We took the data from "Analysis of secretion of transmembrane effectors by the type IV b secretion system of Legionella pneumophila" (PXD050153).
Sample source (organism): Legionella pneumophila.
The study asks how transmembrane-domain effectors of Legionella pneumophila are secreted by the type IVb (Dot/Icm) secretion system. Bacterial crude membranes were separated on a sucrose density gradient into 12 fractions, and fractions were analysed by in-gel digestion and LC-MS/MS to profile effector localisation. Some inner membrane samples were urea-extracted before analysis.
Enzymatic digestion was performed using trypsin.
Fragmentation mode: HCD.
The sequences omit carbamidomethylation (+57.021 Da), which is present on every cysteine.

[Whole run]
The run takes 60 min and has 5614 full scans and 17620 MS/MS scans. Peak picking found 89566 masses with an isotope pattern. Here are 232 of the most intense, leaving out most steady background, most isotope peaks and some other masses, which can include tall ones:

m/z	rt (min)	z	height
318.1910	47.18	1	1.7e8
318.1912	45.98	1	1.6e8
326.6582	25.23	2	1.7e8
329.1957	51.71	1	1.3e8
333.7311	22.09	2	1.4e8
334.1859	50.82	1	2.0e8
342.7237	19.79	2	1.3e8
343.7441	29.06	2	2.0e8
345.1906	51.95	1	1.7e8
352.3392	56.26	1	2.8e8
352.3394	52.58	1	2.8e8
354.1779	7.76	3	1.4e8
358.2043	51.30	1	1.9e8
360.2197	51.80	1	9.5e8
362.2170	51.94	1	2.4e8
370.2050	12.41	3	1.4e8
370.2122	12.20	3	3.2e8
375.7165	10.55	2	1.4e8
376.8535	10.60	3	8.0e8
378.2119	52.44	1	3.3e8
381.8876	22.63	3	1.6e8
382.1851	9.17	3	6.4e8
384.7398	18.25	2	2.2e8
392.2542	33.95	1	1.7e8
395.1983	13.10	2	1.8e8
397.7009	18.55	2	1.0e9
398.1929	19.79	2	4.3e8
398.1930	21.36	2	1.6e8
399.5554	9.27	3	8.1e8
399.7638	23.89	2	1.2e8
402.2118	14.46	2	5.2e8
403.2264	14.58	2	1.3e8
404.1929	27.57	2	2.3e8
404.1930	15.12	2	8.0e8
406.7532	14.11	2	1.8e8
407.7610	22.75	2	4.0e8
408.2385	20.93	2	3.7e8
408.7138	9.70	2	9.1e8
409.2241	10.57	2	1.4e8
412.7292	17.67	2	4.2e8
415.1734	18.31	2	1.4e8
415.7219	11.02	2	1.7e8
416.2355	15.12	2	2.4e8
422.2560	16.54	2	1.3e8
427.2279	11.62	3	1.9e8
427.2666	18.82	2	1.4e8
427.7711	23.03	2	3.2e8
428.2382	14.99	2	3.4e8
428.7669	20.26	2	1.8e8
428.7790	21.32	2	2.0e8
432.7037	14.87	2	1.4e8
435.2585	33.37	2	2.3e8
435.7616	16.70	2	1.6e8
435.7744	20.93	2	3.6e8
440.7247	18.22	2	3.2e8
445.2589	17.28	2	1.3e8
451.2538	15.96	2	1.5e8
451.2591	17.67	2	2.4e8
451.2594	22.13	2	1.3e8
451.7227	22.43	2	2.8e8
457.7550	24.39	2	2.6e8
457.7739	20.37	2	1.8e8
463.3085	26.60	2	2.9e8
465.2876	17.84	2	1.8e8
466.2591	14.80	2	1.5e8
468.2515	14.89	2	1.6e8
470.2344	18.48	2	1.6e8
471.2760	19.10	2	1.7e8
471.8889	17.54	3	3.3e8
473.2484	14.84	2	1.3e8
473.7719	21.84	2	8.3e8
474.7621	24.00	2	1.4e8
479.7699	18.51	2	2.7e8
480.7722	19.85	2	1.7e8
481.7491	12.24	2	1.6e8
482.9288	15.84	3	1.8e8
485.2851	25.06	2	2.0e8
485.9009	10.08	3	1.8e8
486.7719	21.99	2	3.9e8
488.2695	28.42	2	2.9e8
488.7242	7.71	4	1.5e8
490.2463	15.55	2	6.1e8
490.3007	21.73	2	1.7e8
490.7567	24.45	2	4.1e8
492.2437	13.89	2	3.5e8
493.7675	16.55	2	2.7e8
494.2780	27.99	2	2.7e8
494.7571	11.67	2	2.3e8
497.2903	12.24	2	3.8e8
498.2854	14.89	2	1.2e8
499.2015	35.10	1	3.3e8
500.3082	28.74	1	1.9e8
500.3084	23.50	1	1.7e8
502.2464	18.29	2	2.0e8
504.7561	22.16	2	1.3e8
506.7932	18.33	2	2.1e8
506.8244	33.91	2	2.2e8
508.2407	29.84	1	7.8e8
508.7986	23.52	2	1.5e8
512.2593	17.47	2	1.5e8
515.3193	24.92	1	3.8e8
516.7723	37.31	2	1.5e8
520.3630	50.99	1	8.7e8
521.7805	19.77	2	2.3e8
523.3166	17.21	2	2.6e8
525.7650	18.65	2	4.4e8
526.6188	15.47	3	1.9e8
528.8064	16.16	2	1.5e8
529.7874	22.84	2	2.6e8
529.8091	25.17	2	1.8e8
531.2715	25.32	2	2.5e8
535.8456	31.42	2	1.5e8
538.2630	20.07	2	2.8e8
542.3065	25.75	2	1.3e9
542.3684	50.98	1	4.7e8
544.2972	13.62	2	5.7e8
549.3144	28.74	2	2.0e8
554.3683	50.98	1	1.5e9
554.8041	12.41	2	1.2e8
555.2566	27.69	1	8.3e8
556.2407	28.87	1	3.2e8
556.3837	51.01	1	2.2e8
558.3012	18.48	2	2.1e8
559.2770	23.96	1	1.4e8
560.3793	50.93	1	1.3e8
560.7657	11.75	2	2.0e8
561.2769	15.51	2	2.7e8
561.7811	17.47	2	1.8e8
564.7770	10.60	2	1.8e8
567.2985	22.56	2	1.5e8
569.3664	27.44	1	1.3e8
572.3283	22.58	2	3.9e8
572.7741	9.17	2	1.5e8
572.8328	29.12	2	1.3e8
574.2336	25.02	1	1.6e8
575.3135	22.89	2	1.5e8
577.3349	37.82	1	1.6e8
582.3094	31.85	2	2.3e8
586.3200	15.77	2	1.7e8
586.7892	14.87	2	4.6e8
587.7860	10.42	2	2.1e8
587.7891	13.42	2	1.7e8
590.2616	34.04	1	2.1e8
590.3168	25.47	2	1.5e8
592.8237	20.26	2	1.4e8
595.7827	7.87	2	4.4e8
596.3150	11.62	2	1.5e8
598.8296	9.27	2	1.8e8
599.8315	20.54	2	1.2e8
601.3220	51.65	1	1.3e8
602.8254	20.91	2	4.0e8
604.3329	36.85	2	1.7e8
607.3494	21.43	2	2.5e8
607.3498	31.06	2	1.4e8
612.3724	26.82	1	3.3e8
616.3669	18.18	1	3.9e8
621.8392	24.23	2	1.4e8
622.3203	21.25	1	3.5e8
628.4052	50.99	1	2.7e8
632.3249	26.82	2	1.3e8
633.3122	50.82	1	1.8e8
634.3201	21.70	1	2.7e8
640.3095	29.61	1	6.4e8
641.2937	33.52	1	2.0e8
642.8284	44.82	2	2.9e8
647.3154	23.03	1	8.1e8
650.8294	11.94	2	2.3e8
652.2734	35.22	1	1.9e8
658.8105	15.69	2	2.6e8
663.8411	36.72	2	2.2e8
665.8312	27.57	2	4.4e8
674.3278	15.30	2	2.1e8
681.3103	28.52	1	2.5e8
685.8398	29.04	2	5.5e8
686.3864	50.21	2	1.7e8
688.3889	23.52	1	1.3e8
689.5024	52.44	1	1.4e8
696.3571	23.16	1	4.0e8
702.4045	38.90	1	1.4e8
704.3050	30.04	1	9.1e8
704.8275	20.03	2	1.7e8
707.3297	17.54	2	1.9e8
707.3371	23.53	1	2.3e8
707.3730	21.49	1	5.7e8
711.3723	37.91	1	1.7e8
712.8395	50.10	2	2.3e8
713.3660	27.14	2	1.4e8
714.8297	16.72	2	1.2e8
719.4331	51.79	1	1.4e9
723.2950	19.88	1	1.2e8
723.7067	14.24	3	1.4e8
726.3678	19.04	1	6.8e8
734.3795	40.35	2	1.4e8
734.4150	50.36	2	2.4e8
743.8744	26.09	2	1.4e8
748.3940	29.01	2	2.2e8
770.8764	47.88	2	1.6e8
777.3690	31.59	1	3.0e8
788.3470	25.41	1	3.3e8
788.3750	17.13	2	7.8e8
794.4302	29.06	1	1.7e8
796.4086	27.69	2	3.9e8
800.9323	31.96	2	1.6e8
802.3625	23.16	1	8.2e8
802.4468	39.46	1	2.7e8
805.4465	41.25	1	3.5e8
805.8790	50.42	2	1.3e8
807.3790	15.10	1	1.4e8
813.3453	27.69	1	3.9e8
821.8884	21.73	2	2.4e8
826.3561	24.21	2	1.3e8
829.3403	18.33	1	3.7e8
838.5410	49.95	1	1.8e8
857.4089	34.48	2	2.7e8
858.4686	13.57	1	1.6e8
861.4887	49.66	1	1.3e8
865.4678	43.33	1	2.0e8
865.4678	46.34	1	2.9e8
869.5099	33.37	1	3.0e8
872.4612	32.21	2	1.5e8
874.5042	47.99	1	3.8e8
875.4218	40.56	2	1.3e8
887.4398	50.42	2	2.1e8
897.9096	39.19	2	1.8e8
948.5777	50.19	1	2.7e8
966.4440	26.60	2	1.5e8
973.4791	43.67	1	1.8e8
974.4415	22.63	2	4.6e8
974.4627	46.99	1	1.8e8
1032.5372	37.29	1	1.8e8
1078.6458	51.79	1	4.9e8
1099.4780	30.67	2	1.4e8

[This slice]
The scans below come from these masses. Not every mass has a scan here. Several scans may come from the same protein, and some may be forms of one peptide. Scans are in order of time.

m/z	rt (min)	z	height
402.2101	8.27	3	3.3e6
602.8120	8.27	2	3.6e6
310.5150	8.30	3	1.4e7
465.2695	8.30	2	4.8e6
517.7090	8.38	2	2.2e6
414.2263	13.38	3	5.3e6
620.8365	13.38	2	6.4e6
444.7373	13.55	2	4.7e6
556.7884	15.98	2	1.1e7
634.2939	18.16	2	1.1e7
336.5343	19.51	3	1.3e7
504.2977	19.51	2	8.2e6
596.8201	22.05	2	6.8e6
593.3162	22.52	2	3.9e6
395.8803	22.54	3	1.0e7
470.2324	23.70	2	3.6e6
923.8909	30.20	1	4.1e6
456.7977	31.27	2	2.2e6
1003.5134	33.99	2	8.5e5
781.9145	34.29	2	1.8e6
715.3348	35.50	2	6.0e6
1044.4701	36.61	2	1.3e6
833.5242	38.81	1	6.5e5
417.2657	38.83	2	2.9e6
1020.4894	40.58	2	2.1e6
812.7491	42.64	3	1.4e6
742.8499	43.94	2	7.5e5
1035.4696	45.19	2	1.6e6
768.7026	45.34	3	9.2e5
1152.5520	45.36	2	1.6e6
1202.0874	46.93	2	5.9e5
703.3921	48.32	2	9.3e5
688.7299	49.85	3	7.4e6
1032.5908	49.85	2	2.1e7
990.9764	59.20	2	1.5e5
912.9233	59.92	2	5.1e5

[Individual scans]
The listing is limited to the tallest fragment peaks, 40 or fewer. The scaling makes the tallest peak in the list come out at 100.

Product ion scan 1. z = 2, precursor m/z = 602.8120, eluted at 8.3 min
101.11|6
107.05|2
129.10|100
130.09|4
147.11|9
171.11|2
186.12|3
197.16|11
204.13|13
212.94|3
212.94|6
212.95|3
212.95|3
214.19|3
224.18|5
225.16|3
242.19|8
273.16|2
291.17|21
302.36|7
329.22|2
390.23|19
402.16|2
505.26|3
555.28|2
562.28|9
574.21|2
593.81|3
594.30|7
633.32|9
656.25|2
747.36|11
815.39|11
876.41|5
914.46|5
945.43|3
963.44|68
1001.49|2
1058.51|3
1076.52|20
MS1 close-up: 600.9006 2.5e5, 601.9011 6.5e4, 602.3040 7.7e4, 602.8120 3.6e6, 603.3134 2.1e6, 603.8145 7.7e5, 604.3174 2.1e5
Annotation: y1 +K = 147.11; y2 +G = 204.13; y3 +S = 291.17; y4 +V = 390.23; y5 +D = 505.26; y6 +G = 562.28; y7 +A = 633.32; y8 +N = 747.36; y9 +E = 876.41; y10 +S = 963.44; y11 +I = 1076.52; b2 +KI = 242.19; b3 +S = 329.22; b8 = 815.39; b9 +V = 914.46; b10 +S = 1001.49; b11 +G = 1058.51; y1-H2O = 129.10; y1-NH3 = 130.09; y2-H2O = 186.12; y3-H2O = 273.16; y10-H2O = 945.43; b2-H2O = 224.18; b2-NH3 = 225.16; b5-NH3 = 555.28; a1 = 101.11; a2 = 214.19; p-H2O++ = 593.81; p-NH3++ = 594.30; int(SENA) = 402.16
Peptide: KISENAGDVSGK - secure, 99%

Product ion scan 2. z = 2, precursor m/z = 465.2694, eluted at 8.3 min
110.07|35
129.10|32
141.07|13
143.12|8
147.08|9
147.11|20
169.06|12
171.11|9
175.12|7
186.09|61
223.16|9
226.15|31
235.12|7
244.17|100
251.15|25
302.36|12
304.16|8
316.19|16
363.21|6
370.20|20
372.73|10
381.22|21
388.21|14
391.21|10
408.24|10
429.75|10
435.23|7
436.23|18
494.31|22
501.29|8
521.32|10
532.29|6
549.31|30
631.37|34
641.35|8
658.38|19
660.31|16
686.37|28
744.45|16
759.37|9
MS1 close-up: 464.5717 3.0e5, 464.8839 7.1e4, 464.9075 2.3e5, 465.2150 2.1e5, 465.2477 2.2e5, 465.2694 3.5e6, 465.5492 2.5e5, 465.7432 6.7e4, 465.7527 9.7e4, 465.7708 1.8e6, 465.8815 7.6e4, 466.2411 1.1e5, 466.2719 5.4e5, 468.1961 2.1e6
Annotation: y1 +K = 147.11; y2 +P = 244.17; y3 +H = 381.22; y4 +L = 494.31; y5 +H = 631.37; y5++ = 316.19; y6 +L = 744.45; y6++ = 372.73; y7++ +N = 429.75; b2 +AN = 186.09; b4 +LH = 436.23; b5 +L = 549.31; b6 +H = 686.37; y1-H2O = 129.10; y2-H2O = 226.15; y3-H2O = 363.21; b2-NH3 = 169.06; b5-NH3 = 532.29; a4 = 408.24; a5 = 521.32; a6 = 658.38; int(LH-CO) = 223.16; int(HP) = 235.12; int(LH) = 251.15; int(HLH) = 388.21; int(LHLH) = 501.29; imm. H = 110.07
Peptide: ANLHLHPK - secure, 99%

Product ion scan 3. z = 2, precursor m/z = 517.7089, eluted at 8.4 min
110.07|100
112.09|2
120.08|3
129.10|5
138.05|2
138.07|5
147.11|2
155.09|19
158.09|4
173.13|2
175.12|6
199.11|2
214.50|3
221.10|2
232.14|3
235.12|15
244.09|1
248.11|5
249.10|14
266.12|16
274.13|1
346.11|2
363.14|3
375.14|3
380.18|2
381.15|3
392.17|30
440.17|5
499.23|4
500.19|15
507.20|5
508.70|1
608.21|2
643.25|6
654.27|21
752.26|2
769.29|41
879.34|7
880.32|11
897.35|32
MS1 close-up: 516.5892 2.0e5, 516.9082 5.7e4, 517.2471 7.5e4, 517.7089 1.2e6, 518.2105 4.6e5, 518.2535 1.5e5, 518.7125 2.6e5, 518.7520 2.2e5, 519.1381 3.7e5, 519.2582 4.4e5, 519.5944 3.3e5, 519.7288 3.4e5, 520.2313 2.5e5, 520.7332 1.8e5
Annotation: y1 +R = 175.12; y2 +G = 232.14; y3 +C = 392.17; y4 +D = 507.20; y5 +F = 654.27; y6 +D = 769.29; y7 +Q = 897.35; b2 +HQ = 266.12; b3 +D = 381.15; b5 +FD = 643.25; y1-NH3 = 158.09; y3-NH3 = 375.14; y6-NH3 = 752.26; y7-H2O = 879.34; y7-NH3 = 880.32; y7-H2O++ = 440.17; b2-H2O = 248.11; b2-NH3 = 249.10; b3-H2O = 363.14; p-H2O++ = 508.70; int(QD) = 244.09; imm. H = 110.07; imm. R-NH3 = 112.09; imm. F = 120.08
Peptide: HQDFDCGR - secure, 99%

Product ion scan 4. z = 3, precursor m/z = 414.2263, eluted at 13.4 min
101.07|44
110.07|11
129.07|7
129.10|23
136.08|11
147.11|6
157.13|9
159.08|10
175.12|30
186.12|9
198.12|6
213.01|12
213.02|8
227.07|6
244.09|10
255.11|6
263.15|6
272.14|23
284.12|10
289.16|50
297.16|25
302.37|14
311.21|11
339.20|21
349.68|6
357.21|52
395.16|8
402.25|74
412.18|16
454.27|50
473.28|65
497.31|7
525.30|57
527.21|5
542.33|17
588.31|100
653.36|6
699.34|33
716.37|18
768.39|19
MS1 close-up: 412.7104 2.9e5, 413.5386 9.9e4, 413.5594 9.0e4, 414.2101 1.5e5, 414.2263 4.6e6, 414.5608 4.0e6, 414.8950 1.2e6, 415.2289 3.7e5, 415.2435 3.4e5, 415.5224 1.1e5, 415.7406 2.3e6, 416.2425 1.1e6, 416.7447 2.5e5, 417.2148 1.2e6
Annotation: y1 +R = 175.12; y2 +N = 289.16; y3 +I = 402.25; y4 +A = 473.28; y5 +D = 588.31; y6 +Q = 716.37; b3 +KID = 357.21; b4 +P = 454.27; b5 +A = 525.30; b5++ = 263.15; b6 +Q = 653.36; b7 +D = 768.39; y2-NH3 = 272.14; y6-NH3 = 699.34; y6-H2O++ = 349.68; b3-H2O = 339.20; a5 = 497.31; int(QD) = 244.09; int(DPA) = 284.12; int(PAQ) = 297.16; int(DPAQ) = 412.18; imm. Q = 101.07
Peptide: KIDPAQDAINR - secure, 99%

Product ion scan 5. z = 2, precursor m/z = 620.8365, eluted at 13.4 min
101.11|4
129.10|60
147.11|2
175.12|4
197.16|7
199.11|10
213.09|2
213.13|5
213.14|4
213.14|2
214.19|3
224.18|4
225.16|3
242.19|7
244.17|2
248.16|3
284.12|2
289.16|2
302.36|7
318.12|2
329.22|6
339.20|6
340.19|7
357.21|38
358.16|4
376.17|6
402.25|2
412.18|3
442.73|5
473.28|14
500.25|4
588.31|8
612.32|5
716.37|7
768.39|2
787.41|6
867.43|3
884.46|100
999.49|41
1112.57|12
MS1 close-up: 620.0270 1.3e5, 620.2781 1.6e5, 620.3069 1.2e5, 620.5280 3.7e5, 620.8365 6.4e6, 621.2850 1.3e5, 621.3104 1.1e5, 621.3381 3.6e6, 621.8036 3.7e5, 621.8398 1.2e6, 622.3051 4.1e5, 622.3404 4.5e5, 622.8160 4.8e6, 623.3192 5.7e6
The same neutral mass as scan 4, in a different charge state and at about the same time. Shared peaks include that scan's b3, b7, y1, y2, y3, y4, y5 and y6.
Annotation: y1 +R = 175.12; y2 +N = 289.16; y3 +I = 402.25; y4 +A = 473.28; y5 +D = 588.31; y6 +Q = 716.37; y7 +A = 787.41; y8 +P = 884.46; y8++ = 442.73; y9 +D = 999.49; y9++ = 500.25; y10 +I = 1112.57; b2 +KI = 242.19; b3 +D = 357.21; b7 = 768.39; y8-NH3 = 867.43; b2-H2O = 224.18; b2-NH3 = 225.16; b3-H2O = 339.20; b3-NH3 = 340.19; a1 = 101.11; a2 = 214.19; a3 = 329.22; p-NH3++ = 612.32; int(DP) = 213.09; int(DPA) = 284.12; int(DPAQ) = 412.18
Peptide: KIDPAQDAINR - secure, 99%

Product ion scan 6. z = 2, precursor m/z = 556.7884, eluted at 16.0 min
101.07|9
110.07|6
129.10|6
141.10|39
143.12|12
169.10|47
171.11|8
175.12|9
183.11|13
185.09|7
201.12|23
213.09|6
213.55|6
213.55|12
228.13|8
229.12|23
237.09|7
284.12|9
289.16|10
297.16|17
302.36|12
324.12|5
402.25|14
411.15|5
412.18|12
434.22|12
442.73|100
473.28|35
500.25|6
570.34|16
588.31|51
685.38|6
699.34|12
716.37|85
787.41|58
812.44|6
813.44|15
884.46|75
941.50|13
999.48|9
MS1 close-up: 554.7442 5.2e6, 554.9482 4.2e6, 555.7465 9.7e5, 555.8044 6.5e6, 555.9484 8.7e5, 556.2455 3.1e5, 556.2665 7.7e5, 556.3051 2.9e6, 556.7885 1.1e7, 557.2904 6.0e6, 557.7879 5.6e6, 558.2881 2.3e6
Relative to scan 4, the neutral mass is about 128.09 Da lighter. Recurring here: scan 4's y1, y2, y3, y4, y5 and y6. Moved by the same mass: scan 4's b3 to 229.12 (b2 here).
Annotation: y1 +R = 175.12; y2 +N = 289.16; y3 +I = 402.25; y4 +A = 473.28; y5 +D = 588.31; y6 +Q = 716.37; y7 +A = 787.41; y8 +P = 884.46; y8++ = 442.73; y9 +D = 999.48; y9++ = 500.25; b2 +ID = 229.12; y6-NH3 = 699.34; y8-NH3++ = 434.22; a2 = 201.12; int(PA-CO) = 141.10; int(PA) = 169.10; int(DP-CO) = 185.09; int(DP) = 213.09; int(IN) = 228.13; int(DPA) = 284.12; int(PAQ) = 297.16; int(DPAQ) = 412.18; imm. Q = 101.07
Peptide: IDPAQDAINR - secure, 99%

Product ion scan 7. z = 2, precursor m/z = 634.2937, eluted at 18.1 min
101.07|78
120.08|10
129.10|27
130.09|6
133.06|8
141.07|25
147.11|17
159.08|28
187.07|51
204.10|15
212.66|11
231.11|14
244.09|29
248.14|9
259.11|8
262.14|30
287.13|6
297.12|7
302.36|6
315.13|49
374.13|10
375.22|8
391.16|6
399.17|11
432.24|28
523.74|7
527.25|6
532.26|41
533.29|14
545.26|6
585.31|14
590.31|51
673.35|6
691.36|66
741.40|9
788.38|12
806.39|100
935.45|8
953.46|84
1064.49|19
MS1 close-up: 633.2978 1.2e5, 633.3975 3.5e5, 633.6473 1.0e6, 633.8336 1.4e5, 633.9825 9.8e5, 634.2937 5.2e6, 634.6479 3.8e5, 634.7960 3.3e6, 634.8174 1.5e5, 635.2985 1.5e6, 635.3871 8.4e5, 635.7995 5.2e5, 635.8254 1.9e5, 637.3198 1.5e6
Annotation: y1 +K = 147.11; y2 +D = 262.14; y3 +L = 375.22; y4 +G = 432.24; y5 +T = 533.29; y6 +G = 590.31; y7 +T = 691.36; y8 +D = 806.39; y9 +F = 953.46; b2 +AD = 187.07; b3 +Q = 315.13; y1-H2O = 129.10; y1-NH3 = 130.09; y7-H2O = 673.35; y8-H2O = 788.38; y9-H2O = 935.45; y10-NH3 = 1064.49; y10-H2O++ = 532.26; b3-H2O = 297.12; a2 = 159.08; a3 = 287.13; int(DQ) = 244.09; int(DQF) = 391.16; imm. Q = 101.07; imm. F = 120.08
Peptide: ADQFDTGTGLDK - secure, 99%

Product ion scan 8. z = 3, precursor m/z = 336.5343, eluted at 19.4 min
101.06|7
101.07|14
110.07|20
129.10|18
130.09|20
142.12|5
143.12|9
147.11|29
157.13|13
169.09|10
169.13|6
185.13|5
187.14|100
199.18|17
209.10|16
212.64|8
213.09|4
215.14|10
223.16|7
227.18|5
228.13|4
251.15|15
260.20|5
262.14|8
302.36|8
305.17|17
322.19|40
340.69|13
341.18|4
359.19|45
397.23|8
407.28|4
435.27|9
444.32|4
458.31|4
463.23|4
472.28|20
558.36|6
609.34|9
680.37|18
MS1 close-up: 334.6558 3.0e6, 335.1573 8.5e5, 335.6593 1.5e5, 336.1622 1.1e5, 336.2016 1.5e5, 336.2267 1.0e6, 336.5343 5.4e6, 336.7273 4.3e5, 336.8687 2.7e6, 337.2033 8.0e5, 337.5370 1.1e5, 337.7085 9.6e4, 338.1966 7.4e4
Annotation: y1 +K = 147.11; y2 +D = 262.14; y3 +P = 359.19; y4 +L = 472.28; y5 +H = 609.34; y5++ = 305.17; y6 +A = 680.37; y6++ = 340.69; y7++ +I = 397.23; b2 +TL = 215.14; y1-H2O = 129.10; y1-NH3 = 130.09; y3-H2O = 341.18; a2 = 187.14; int(IA-CO) = 157.13; int(IA) = 185.13; int(LI-CO) = 199.18; int(AH) = 209.10; int(PD) = 213.09; int(HL-CO) = 223.16; int(LI) = 227.18; int(HL) = 251.15; int(IAH) = 322.19; int(LIAH) = 435.27; int(HLPD) = 463.23; imm. H = 110.07
Peptide: TLIAHLPDK - secure, 99%

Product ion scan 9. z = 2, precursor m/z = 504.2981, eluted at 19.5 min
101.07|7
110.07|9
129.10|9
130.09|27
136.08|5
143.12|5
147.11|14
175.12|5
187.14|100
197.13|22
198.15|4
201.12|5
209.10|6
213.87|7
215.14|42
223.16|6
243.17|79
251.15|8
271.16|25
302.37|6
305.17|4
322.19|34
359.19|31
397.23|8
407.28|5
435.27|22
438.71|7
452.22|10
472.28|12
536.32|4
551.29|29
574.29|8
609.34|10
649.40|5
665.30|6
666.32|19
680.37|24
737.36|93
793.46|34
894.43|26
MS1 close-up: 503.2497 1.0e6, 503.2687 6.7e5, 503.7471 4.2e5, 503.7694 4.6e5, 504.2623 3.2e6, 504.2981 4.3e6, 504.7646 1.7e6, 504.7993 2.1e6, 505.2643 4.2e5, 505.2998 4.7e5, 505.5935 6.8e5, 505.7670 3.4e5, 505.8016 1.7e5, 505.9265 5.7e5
The same neutral mass as scan 8, at another charge and at about the same time. The peaks in common include scan 8's b2, y1, y3, y4, y5, y5++, y6 and y7++.
Annotation: y1 +K = 147.11; y3 +PD = 359.19; y4 +L = 472.28; y5 +H = 609.34; y5++ = 305.17; y6 +A = 680.37; y7 +I = 793.46; y7++ = 397.23; b2 +TL = 215.14; b5 +IAH = 536.32; b6 +L = 649.40; y1-H2O = 129.10; y1-NH3 = 130.09; b2-H2O = 197.13; a2 = 187.14; int(AH) = 209.10; int(HL-CO) = 223.16; int(HL) = 251.15; int(IAH) = 322.19; int(LIAH) = 435.27; imm. H = 110.07
Peptide: TLIAHLPDK - secure, 99%

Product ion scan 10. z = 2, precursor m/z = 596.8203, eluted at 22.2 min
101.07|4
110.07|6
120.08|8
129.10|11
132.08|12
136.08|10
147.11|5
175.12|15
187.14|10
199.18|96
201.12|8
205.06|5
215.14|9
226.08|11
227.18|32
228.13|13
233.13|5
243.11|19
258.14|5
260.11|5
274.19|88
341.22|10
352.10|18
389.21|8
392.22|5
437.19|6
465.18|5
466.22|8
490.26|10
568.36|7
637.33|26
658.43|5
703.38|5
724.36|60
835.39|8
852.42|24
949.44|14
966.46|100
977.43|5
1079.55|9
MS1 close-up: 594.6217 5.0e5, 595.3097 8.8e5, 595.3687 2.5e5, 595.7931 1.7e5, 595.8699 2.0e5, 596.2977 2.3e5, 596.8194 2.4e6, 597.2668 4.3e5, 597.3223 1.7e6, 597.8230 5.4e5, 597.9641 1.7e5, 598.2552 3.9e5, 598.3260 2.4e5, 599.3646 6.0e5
Annotation: y1 +R = 175.12; y2 +V = 274.19; y3 +D = 389.21; y4 +T = 490.26; y5 +F = 637.33; y6 +S = 724.36; y7 +Q = 852.42; y8 +N = 966.46; y9 +I = 1079.55; b2 +II = 227.18; b3 +N = 341.22; b6 +QSF = 703.38; y7-NH3 = 835.39; y8-NH3 = 949.44; a2 = 199.18; int(IN) = 228.13; int(NQ) = 243.11; imm. Q = 101.07; imm. F = 120.08
Peptide: IINQSFTDVR - secure, 99%

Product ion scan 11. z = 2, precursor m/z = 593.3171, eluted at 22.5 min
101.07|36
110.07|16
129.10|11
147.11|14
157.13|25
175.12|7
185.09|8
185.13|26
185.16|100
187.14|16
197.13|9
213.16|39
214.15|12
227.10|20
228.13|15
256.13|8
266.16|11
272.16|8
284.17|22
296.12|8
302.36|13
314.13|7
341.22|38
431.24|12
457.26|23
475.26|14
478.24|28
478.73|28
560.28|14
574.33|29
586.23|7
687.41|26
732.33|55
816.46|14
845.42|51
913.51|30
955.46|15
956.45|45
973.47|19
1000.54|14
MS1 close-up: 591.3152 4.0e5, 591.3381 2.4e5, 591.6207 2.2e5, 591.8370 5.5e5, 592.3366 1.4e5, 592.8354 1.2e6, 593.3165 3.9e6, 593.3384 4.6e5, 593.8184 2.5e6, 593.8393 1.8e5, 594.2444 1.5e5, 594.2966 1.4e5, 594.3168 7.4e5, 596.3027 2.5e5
Annotation: y1 +K = 147.11; y2 +H = 284.17; y3 +F = 431.24; y4 +E = 560.28; y6 +GD = 732.33; y7 +L = 845.42; y8 +Q = 973.47; b2 +LV = 213.16; b3 +Q = 341.22; y1-H2O = 129.10; y2-H2O = 266.16; y8-H2O = 955.46; y8-NH3 = 956.45; y8-H2O++ = 478.24; y8-NH3++ = 478.73; a2 = 185.16; int(VQ) = 228.13; imm. Q = 101.07; imm. H = 110.07
Peptide: LVQLGDEFHK - secure, 99%

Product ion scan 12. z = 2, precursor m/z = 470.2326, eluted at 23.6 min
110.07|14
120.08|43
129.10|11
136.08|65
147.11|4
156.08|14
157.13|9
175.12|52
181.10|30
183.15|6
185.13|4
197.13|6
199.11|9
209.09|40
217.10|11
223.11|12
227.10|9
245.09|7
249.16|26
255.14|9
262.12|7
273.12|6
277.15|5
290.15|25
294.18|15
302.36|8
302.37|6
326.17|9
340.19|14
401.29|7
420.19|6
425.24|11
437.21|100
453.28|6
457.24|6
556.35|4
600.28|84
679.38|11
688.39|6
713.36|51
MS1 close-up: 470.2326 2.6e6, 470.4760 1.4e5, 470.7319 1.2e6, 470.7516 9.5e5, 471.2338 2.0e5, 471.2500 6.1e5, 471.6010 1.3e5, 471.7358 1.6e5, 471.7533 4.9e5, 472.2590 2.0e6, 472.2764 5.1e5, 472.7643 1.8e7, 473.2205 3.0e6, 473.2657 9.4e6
Annotation: y1 +R = 175.12; y2 +D = 290.15; y3 +F = 437.21; y4 +Y = 600.28; y5 +L = 713.36; b2 +EP = 227.10; y2-NH3 = 273.12; y3-NH3 = 420.19; b2-H2O = 209.09; a2 = 199.11; int(LY-CO) = 249.16; int(LY) = 277.15; imm. F = 120.08; imm. Y = 136.08
Peptide: EPLYFDR - secure, 99%

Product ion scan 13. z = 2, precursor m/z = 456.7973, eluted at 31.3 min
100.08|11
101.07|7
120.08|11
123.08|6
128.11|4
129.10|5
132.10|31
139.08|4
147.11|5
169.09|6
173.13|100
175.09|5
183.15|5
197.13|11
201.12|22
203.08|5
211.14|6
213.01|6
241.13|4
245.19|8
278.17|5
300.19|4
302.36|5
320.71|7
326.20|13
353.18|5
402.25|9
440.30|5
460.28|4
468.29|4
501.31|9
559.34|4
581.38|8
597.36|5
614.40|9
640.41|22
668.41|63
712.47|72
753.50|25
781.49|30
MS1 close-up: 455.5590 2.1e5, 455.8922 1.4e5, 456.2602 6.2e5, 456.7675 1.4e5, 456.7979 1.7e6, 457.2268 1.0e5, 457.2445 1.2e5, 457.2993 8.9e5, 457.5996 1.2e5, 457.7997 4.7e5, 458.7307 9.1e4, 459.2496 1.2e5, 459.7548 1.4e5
Annotation: y1 +L = 132.10; y2 +I = 245.19; y6 = 712.47; b2 +SI = 201.12; b5++ +TRP = 278.17; b6 +I = 668.41; b7 +I = 781.49; b6-NH3++ = 326.20; a2 = 173.13; a6 = 640.41; a7 = 753.50; int(PI-CO) = 183.15; int(PI) = 211.14; int(ITRP) = 468.29
Peptide: SITRPIIL - probable, 90%

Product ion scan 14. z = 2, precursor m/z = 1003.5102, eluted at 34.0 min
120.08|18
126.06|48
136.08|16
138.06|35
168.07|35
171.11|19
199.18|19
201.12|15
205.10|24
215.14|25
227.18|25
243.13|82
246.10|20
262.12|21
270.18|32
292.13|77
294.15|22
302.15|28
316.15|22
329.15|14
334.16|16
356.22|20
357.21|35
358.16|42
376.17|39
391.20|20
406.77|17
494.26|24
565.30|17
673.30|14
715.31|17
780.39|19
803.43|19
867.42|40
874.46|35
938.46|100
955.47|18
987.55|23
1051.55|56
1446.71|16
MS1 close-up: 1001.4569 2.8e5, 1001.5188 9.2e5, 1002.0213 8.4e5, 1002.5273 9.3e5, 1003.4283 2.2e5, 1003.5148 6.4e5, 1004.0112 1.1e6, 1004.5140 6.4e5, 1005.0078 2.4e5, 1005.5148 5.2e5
Annotation: y2 +M[+15.9949]K = 294.15; y4 +SL = 494.26; y5 +A = 565.30; y7 +SQ = 780.39; y8 +S = 867.42; y9 +A = 938.46; y10 +I = 1051.55; b2 +LE = 243.13; b3 +L = 356.22; b8 = 955.47; y8-CH4SO = 803.43; y9-CH4SO = 874.46; y10-CH4SO = 987.55; a2 = 215.14
Peptide: LELEQDNLIASSQASLM[+15.9949]K - secure, 99%

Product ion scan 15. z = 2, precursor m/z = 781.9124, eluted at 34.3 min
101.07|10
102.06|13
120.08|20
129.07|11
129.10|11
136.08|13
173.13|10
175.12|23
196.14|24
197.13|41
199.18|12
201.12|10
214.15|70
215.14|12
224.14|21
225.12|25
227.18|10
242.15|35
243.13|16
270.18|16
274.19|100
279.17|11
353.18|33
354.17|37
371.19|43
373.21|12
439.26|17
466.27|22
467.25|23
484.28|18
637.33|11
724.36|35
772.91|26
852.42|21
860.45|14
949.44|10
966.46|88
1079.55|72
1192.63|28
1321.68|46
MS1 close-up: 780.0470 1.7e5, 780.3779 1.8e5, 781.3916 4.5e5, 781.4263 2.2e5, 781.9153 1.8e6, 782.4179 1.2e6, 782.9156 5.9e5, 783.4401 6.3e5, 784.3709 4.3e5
Compared with scan 10, this peptide measures about 370.18 Da heavier. Shared peaks include that scan's y1, y2, y5, y6, y7, y8 and y9.
Annotation: y1 +R = 175.12; y2 +V = 274.19; y5 +FTD = 637.33; y6 +S = 724.36; y7 +Q = 852.42; y8 +N = 966.46; y9 +I = 1079.55; y10 +I = 1192.63; y11 +E = 1321.68; b2 +QI = 242.15; b3 +E = 371.19; b4 +I = 484.28; y8-NH3 = 949.44; b2-H2O = 224.14; b2-NH3 = 225.12; b3-H2O = 353.18; b3-NH3 = 354.17; b4-H2O = 466.27; b4-NH3 = 467.25; a1 = 101.07; a2 = 214.15; p-H2O++ = 772.91; int(II-CO) = 199.18; int(IE-CO) = 215.14; int(II) = 227.18; int(IE) = 243.13; imm. E = 102.06; imm. F = 120.08
Peptide: QIEIINQSFTDVR - secure, 99%

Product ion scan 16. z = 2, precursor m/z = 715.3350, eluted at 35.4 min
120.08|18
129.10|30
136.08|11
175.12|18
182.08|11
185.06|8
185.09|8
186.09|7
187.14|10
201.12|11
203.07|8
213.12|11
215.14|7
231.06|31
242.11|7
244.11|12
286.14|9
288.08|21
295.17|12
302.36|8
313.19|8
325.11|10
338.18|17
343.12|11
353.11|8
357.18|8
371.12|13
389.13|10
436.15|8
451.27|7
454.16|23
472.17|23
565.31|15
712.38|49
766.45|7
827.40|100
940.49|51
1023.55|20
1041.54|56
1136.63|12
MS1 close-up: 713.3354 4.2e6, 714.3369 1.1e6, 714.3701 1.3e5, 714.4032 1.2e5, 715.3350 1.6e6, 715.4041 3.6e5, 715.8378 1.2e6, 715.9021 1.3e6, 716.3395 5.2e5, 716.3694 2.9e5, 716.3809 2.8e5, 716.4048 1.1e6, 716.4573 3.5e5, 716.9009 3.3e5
Annotation: y1 +R = 175.12; y2 +Y = 338.18; y3 +I = 451.27; y4 +N = 565.31; y5 +F = 712.38; y6 +D = 827.40; y7 +I = 940.49; y8 +T = 1041.54; b2 +DD = 231.06; b3 +G = 288.08; b4 +T = 389.13; b4-H2O = 371.12; b5-H2O = 472.17; a2 = 203.07; int(TI-CO) = 187.14; int(TI) = 215.14; imm. F = 120.08; imm. Y = 136.08
Peptide: DDGTTIDFNIYR - secure, 99%

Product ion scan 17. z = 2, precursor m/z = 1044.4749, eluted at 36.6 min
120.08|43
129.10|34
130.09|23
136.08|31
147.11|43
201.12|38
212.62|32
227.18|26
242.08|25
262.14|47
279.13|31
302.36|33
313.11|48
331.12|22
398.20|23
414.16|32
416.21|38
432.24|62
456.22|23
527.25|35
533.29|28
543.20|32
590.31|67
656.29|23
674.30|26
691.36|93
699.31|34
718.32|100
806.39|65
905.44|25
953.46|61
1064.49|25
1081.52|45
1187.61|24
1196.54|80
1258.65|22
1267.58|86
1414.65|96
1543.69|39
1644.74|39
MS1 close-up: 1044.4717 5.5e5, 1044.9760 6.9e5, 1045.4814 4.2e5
Compared with scan 7, the neutral mass is about 820.36 Da heavier. Recurring here: scan 7's y1, y2, y4, y5, y6, y7, y8 and y9.
Annotation: y1 +K = 147.11; y2 +D = 262.14; y4 +GL = 432.24; y5 +T = 533.29; y6 +G = 590.31; y7 +T = 691.36; y8 +D = 806.39; y9 +F = 953.46; y10 +Q = 1081.52; y11 +D = 1196.54; y12 +A = 1267.58; y13 +F = 1414.65; y14 +E = 1543.69; y15 +T = 1644.74; b7 = 674.30; y1-H2O = 129.10; y1-NH3 = 130.09; y10-NH3 = 1064.49; y13-NH3++ = 699.31; b6-H2O = 527.25; b7-H2O = 656.29; a2 = 201.12; int(N[+0.9840]GSA) = 331.12; imm. F = 120.08
Peptide: LN[+0.9840]GSATEFADQFDTGTGLDK - probable, 95%

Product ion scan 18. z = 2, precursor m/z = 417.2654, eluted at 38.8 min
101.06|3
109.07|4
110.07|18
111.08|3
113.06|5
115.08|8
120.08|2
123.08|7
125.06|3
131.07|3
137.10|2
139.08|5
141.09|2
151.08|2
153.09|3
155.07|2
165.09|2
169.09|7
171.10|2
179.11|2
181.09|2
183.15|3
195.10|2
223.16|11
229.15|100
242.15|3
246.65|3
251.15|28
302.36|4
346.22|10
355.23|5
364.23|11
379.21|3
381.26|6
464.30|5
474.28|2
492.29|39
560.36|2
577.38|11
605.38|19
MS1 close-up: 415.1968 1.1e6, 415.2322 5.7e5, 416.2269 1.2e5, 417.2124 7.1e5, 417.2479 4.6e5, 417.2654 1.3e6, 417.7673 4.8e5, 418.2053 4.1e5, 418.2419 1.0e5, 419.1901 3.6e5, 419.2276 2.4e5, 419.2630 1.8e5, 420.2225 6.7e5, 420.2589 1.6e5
Annotation: y2 +PL = 229.15; b2 +HL = 251.15; b3 +L = 364.23; b4 +Q = 492.29; b4++ = 246.65; b5 +I = 605.38; b3-H2O = 346.22; b4-H2O = 474.28; a2 = 223.16; a4 = 464.30; a5 = 577.38; int(LQ) = 242.15; int(LLQ) = 355.23; imm. H = 110.07
Peptide: HLLQIPL - probable, 85%

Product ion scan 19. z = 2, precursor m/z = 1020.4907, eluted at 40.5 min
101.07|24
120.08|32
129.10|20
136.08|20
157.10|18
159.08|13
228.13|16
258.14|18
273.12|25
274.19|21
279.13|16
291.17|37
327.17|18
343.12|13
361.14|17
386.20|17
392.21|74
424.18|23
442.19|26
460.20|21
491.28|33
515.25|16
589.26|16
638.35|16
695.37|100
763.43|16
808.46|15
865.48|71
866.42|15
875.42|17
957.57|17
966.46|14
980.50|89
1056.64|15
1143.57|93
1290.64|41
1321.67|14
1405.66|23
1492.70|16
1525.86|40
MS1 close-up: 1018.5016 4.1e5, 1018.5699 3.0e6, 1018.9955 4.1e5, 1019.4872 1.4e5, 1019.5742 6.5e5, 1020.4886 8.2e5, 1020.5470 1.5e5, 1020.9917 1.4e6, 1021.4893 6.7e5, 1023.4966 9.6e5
Annotation: y2 +VR = 274.19; y8 = 966.46; y11 +EII = 1321.67; imm. Q = 101.07; imm. F = 120.08; imm. Y = 136.08
Peptide: PGYCQIEIINQSFTDVR - uncertain, 50%

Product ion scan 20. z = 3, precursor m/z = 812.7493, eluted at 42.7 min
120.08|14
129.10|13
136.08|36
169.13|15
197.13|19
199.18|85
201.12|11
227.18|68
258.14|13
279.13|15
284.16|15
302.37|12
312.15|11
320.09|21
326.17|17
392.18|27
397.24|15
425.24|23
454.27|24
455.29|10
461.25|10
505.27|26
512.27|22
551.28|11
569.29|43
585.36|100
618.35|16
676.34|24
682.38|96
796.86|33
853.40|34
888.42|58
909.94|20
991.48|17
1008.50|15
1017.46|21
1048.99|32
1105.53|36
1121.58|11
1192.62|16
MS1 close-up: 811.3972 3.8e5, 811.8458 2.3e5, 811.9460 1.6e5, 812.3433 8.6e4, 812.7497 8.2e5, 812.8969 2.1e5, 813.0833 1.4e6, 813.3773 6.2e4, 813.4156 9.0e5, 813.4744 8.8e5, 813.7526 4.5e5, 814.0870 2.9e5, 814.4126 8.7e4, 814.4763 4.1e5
Annotation: y5 = 461.25; y7 +SQ = 676.34; y9 +PD = 888.42; y10 +E = 1017.46; y16++ = 796.86; y17++ +L = 853.40; y18++ +L = 909.94; y19++ +Y = 991.48; y20++ +D = 1048.99; y21++ +I = 1105.53; b2 +LL = 227.18; b4 +ID = 455.29; b5 +Y = 618.35; b19-NH3++ = 1008.50; a2 = 199.18; int(LS) = 201.12; int(KE) = 258.14; int(IDY) = 392.18; int(LIDY) = 505.27; imm. Y = 136.08
Peptide: LLIDYLLSGESSKEPDSQGAGTR - probable, 90%

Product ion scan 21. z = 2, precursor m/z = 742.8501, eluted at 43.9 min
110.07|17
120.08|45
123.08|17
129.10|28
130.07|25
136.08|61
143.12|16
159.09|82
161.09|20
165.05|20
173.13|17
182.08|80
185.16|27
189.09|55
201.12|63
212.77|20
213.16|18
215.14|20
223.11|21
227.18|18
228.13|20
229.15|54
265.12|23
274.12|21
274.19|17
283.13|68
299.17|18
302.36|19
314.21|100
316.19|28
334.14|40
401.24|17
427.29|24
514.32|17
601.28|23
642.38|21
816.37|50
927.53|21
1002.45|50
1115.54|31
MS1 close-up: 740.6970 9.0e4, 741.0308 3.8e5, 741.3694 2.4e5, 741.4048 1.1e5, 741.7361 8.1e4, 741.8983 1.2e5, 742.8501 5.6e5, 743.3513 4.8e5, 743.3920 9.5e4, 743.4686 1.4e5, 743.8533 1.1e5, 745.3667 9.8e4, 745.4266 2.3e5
Annotation: y1 +Y = 182.08; y2 +T = 283.13; b5 = 601.28; b7 +SQ = 816.37; b8 +W = 1002.45; b9 +L = 1115.54; y2-H2O = 265.12; imm. Y = 136.08; imm. W = 159.09
Peptide: KDDELSQWLSTY - secure, 99%

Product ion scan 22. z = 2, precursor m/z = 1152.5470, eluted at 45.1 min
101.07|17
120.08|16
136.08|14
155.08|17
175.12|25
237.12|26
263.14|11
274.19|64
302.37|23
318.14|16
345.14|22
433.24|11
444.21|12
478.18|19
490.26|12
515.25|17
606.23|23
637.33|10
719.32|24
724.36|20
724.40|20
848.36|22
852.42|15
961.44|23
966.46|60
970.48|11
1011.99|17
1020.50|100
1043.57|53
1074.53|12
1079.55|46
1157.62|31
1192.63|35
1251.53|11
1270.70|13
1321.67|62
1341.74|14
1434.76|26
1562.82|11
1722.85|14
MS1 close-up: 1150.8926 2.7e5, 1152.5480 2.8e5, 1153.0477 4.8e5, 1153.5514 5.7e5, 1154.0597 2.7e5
Compared with scan 15, the neutral mass is about 741.27 Da heavier. The peaks in common include scan 15's y2, y5, y6, y7, y8, y9, y10 and y11.
Annotation: y1 +R = 175.12; y2 +V = 274.19; y4 +TD = 490.26; y5 +F = 637.33; y6 +S = 724.36; y7 +Q = 852.42; y8 +N = 966.46; y9 +I = 1079.55; y10 +I = 1192.63; y11 +E = 1321.67; y12 +I = 1434.76; y13 +Q = 1562.82; y14 +C = 1722.85; y17++ +PGY = 1020.50; y17-NH3++ = 1011.99; a2 = 237.12; int(PG) = 155.08; int(YPG) = 318.14; int(PGYC) = 478.18; int(PGYCQ) = 606.23; int(PGYCQI) = 719.32; imm. Q = 101.07; imm. F = 120.08; imm. Y = 136.08
Peptide: TYPGYCQIEIINQSFTDVR - probable, 90%

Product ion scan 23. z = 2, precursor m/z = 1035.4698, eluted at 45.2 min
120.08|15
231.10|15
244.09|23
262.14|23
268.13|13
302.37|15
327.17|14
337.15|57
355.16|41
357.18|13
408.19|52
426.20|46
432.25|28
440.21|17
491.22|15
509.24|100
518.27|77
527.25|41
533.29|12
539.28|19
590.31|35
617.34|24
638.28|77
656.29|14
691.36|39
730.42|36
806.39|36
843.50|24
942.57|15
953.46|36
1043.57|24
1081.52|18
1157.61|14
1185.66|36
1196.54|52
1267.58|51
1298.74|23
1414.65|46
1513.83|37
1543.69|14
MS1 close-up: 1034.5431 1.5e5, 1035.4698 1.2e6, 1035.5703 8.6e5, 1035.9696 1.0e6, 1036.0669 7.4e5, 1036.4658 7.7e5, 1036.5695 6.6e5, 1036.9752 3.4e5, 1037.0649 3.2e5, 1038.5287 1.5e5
Relative to scan 17, the neutral mass is about 18.01 Da lighter. Recurring here: scan 17's y7, y8, y9, y10, y11, y12, y13 and y14. Moved by the same mass: scan 17's b7 to 656.29.
Annotation: y2 +DK = 262.14; y4 +GL = 432.25; y5 +T = 533.29; y6 +G = 590.31; y7 +T = 691.36; y8 +D = 806.39; y9 +F = 953.46; y10 +Q = 1081.52; y11 +D = 1196.54; y12 +A = 1267.58; y13 +F = 1414.65; y14 +E = 1543.69; b3 +LN[-17.0265]G = 268.13; b4 +S = 355.16; b5 +A = 426.20; b6 +T = 527.25; b7 +E = 656.29; b4-H2O = 337.15; b5-H2O = 408.19; b6-H2O = 509.24; b7-H2O = 638.28; a4 = 327.17; int(TE) = 231.10; int(DQ) = 244.09; imm. F = 120.08
Peptide: LN[-17.0265]GSATEFADQFDTGTGLDK - favoured, 70%

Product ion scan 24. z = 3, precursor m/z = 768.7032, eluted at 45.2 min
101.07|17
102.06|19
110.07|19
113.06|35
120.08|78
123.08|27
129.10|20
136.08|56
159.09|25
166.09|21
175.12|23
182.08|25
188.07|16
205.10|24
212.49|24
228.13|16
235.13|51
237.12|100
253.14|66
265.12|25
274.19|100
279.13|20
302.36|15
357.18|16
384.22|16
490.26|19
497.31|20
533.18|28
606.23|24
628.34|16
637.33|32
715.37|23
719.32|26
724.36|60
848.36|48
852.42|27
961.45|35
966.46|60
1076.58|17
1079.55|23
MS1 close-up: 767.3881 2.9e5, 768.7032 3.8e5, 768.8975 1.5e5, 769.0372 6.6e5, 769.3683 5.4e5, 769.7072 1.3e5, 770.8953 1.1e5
The same neutral mass as scan 22, at another charge and at about the same time. Shared peaks include that scan's y1, y2, y4, y5, y6, y7, y8 and y9.
Annotation: y1 +R = 175.12; y2 +V = 274.19; y4 +TD = 490.26; y5 +F = 637.33; y6 +S = 724.36; y7 +Q = 852.42; y8 +N = 966.46; y9 +I = 1079.55; b2 +TY = 265.12; a2 = 237.12; int(IN) = 228.13; int(PGYCQ) = 606.23; int(PGYCQI) = 719.32; imm. Q = 101.07; imm. E = 102.06; imm. F = 120.08; imm. Y = 136.08
Peptide: TYPGYCQIEIINQSFTDVR - secure, 99%

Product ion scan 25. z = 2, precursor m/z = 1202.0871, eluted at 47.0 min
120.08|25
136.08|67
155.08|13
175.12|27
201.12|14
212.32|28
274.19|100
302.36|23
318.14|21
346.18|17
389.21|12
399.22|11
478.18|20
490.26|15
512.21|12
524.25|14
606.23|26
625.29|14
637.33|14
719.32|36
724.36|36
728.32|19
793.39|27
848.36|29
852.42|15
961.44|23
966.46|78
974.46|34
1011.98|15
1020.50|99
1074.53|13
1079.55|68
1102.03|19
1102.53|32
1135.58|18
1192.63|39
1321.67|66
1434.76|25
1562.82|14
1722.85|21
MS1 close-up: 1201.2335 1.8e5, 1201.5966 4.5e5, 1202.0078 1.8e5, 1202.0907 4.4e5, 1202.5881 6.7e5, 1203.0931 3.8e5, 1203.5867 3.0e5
Relative to scan 24, the neutral mass is about 99.07 Da heavier. Recurring here: that scan's y1, y2, y4, y5, y6, y7, y8 and y9.
Annotation: y1 +R = 175.12; y2 +V = 274.19; y3 +D = 389.21; y4 +T = 490.26; y5 +F = 637.33; y6 +S = 724.36; y7 +Q = 852.42; y8 +N = 966.46; y9 +I = 1079.55; y10 +I = 1192.63; y11 +E = 1321.67; y12 +I = 1434.76; y13 +Q = 1562.82; y14 +C = 1722.85; y17++ +PGY = 1020.50; y18++ +Y = 1102.03; b2 +VT = 201.12; y17-NH3++ = 1011.98; b3-H2O = 346.18; int(PG) = 155.08; int(YPG) = 318.14; int(PGYC) = 478.18; int(PGYCQ) = 606.23; int(PGYCQI) = 719.32; imm. F = 120.08; imm. Y = 136.08; y18++ iso1 = 1102.53
Peptide: VTYPGYCQIEIINQSFTDVR - secure, 99%

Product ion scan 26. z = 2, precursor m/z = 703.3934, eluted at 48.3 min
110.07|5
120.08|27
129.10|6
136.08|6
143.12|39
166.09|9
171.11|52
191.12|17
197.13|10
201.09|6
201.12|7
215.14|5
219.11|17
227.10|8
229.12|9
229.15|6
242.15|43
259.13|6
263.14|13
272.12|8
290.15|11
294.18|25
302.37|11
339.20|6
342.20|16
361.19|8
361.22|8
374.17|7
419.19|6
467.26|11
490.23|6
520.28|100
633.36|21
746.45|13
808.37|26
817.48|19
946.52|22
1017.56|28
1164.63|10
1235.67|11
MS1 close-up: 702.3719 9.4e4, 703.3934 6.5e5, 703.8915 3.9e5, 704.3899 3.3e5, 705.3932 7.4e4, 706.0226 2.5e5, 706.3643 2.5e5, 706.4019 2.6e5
Annotation: y2 +FK = 294.18; y4 +PE = 520.28; y5 +L = 633.36; y6 +L = 746.45; y7 +A = 817.48; y8 +E = 946.52; y9 +A = 1017.56; y10 +F = 1164.63; y11 +A = 1235.67; b2 +AV = 171.11; b3 +A = 242.15; y1-H2O = 129.10; a2 = 143.12; int(AF-CO) = 191.12; int(AE) = 201.09; int(AF) = 219.11; int(PE) = 227.10; int(AEA) = 272.12; int(AFA) = 290.15; int(PEF) = 374.17; int(AFAE) = 419.19; imm. F = 120.08
Peptide: AVAFAEALLPEFK - secure, 99%

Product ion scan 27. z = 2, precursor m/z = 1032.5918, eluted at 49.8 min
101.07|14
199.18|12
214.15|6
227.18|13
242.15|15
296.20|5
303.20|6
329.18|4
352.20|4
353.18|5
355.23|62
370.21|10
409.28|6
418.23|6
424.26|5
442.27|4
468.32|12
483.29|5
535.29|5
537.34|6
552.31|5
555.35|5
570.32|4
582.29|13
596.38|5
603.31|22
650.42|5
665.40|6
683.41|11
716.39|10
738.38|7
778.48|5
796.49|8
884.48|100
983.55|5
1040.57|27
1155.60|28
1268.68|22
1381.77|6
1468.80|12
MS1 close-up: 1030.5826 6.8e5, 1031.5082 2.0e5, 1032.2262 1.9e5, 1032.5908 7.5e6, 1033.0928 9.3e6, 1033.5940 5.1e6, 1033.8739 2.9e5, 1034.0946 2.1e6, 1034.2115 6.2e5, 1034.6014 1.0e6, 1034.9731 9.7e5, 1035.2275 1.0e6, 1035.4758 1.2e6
Annotation: y3 +GVK = 303.20; y4 +D = 418.23; y6 +GQ = 603.31; y7 +L = 716.39; y9 +PA = 884.48; y10 +V = 983.55; y11 +G = 1040.57; y12 +D = 1155.60; y13 +I = 1268.68; y14 +L = 1381.77; y15 +S = 1468.80; b2 +LI = 227.18; b3 +Q = 355.23; b4 +I = 468.32; b5 +Q = 596.38; b6 +S = 683.41; b7 +L = 796.49; b6-H2O = 665.40; b7-H2O = 778.48; a2 = 199.18; int(IQ-CO) = 214.15; int(IQ) = 242.15; int(IQS) = 329.18; int(QIQ) = 370.21; int(IQSL) = 442.27; int(IQIQ) = 483.29; int(PALGQD) = 582.29; imm. Q = 101.07
Peptide: LIQIQSLIDGVPALGQDGVK - secure, 99%

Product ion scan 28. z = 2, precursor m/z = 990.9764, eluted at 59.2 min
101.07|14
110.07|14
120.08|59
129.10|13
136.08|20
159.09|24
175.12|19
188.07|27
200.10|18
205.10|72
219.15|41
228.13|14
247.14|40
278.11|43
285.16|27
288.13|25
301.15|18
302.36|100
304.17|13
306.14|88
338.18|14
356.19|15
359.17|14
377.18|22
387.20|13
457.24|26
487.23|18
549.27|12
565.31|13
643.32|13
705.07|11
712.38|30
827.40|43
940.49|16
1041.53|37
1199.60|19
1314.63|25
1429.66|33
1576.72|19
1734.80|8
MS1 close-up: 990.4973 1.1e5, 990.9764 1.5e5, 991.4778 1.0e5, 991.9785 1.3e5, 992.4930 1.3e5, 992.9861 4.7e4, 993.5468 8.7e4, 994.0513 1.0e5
Against scan 16, this peptide measures about 551.28 Da heavier. The peaks in common include scan 16's y1, y2, y4, y5, y6, y7 and y8.
Annotation: y1 +R = 175.12; y2 +Y = 338.18; y4 +NI = 565.31; y5 +F = 712.38; y6 +D = 827.40; y7 +I = 940.49; y8 +T = 1041.53; y10 +GT = 1199.60; y11 +D = 1314.63; y12 +D = 1429.66; y13 +F = 1576.72; y15 +GT = 1734.80; b2 +VF = 247.14; b3 +G = 304.17; b4-H2O = 387.20; a2 = 219.15; int(FG) = 205.10; int(NI) = 228.13; int(FGT-H2O) = 288.13; int(FGT) = 306.14; imm. F = 120.08; imm. Y = 136.08
Peptide: VFGTFDDGTTIDFNIYR - secure, 99%

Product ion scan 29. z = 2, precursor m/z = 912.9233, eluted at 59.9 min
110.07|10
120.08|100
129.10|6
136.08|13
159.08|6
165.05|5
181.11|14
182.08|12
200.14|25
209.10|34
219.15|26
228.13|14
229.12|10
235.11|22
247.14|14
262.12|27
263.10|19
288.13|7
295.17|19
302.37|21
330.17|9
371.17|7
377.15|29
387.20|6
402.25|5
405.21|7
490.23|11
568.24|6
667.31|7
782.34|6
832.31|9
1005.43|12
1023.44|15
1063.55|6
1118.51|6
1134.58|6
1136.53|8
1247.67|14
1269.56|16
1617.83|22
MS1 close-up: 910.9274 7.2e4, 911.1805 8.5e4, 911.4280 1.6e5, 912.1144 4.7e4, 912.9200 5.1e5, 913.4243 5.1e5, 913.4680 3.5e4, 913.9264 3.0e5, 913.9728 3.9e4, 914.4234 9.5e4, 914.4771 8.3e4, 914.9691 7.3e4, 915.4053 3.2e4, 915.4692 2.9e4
Annotation: y1 +Y = 182.08; y2 +I = 295.17; b2 +VF = 247.14; b4 +GT = 405.21; b6 +FD = 667.31; b7 +D = 782.34; b12 = 1269.56; b4-H2O = 387.20; b10-H2O = 1023.44; b11-H2O = 1136.53; a2 = 219.15; int(GT) = 159.08; int(NI-CO) = 200.14; int(NI) = 228.13; int(ID) = 229.12; int(FD-CO) = 235.11; int(FN) = 262.12; int(FD) = 263.10; int(TID) = 330.17; int(DFN) = 377.15; int(IDFN) = 490.23; imm. F = 120.08; imm. Y = 136.08
Peptide: VFGTFDDGTTIDFNIY - probable, 90%

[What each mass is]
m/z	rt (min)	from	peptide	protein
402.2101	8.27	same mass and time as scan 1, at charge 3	KISENAGDVSGK	dotA
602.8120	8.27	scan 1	KISENAGDVSGK	dotA
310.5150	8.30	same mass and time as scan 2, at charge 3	ANLHLHPK	VirK protein (A0A0C9PG21)
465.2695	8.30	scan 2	ANLHLHPK	VirK protein (A0A0C9PG21)
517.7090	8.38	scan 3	HQDFDCGR	dotA
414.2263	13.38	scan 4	KIDPAQDAINR	dotZ
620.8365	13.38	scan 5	KIDPAQDAINR	dotZ
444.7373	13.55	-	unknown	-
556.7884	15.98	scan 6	IDPAQDAINR	dotZ
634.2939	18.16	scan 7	ADQFDTGTGLDK	dotA
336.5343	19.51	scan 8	TLIAHLPDK	dotA
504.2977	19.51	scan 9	TLIAHLPDK	dotA
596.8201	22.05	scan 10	IINQSFTDVR	VirK protein (A0A0C9PG21)
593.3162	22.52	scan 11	LVQLGDEFHK	dotZ
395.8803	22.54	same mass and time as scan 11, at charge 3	LVQLGDEFHK	dotZ
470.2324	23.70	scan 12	EPLYFDR	dotZ
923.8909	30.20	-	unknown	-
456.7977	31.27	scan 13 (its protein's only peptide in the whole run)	SITRPIIL	Lpg2505 family Dot/Icm T4SS effector (A0AAN5PMI9) (rests on one peptide)
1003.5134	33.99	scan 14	LELEQDNLIASSQASLM[+15.9949]K	dotZ
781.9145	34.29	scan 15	QIEIINQSFTDVR	VirK protein (A0A0C9PG21)
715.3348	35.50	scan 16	DDGTTIDFNIYR	VirK protein (A0A0C9PG21)
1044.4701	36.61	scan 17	LN[+0.9840]GSATEFADQFDTGTGLDK	dotA
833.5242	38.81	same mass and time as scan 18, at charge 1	HLLQIPL	dotZ
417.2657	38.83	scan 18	HLLQIPL	dotZ
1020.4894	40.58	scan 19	PGYCQIEIINQSFTDVR (only a guess)	VirK protein (A0A0C9PG21), if the peptide is right
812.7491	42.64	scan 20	LLIDYLLSGESSKEPDSQGAGTR	dotZ
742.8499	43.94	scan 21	KDDELSQWLSTY	dotZ
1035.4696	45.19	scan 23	LN[-17.0265]GSATEFADQFDTGTGLDK (uncertain)	dotA, if the peptide is right
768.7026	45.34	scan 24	TYPGYCQIEIINQSFTDVR	VirK protein (A0A0C9PG21)
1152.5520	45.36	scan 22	TYPGYCQIEIINQSFTDVR	VirK protein (A0A0C9PG21)
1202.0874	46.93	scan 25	VTYPGYCQIEIINQSFTDVR	VirK protein (A0A0C9PG21)
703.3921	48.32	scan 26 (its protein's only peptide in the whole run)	AVAFAEALLPEFK	glyA (rests on one peptide)
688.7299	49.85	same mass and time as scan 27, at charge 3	LIQIQSLIDGVPALGQDGVK	dotA
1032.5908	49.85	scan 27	LIQIQSLIDGVPALGQDGVK	dotA
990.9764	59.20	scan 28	VFGTFDDGTTIDFNIYR	VirK protein (A0A0C9PG21)
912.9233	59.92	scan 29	VFGTFDDGTTIDFNIY	VirK protein (A0A0C9PG21)

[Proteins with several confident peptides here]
- Scans 1, 3, 7, 8, 9, 17 and 27: 6 peptides of Type IVB secretion system protein DotA (dotA, A0AAN5SZI3). These scans cover residues 474-493, 527-546, 607-614, 931-939 and 1001-1012 of its 1048 residues. Scan 23 may belong here too.
- Scans 2, 10, 15, 16, 22, 24, 25, 28 and 29: 8 peptides of VirK protein (C3928_04335, A0A0C9PG21). These scans cover residues 21-28 and 41-77 of its 134 residues. Scan 19 may belong here too.
- Scans 4, 5, 6, 11, 12, 14, 18, 20 and 21: 8 peptides of Type 4 apparatus protein DotZ (dotZ, Q5ZV91). These scans cover residues 6-17, 51-57, 79-101, 111-138 and 272-289 of its 294 residues.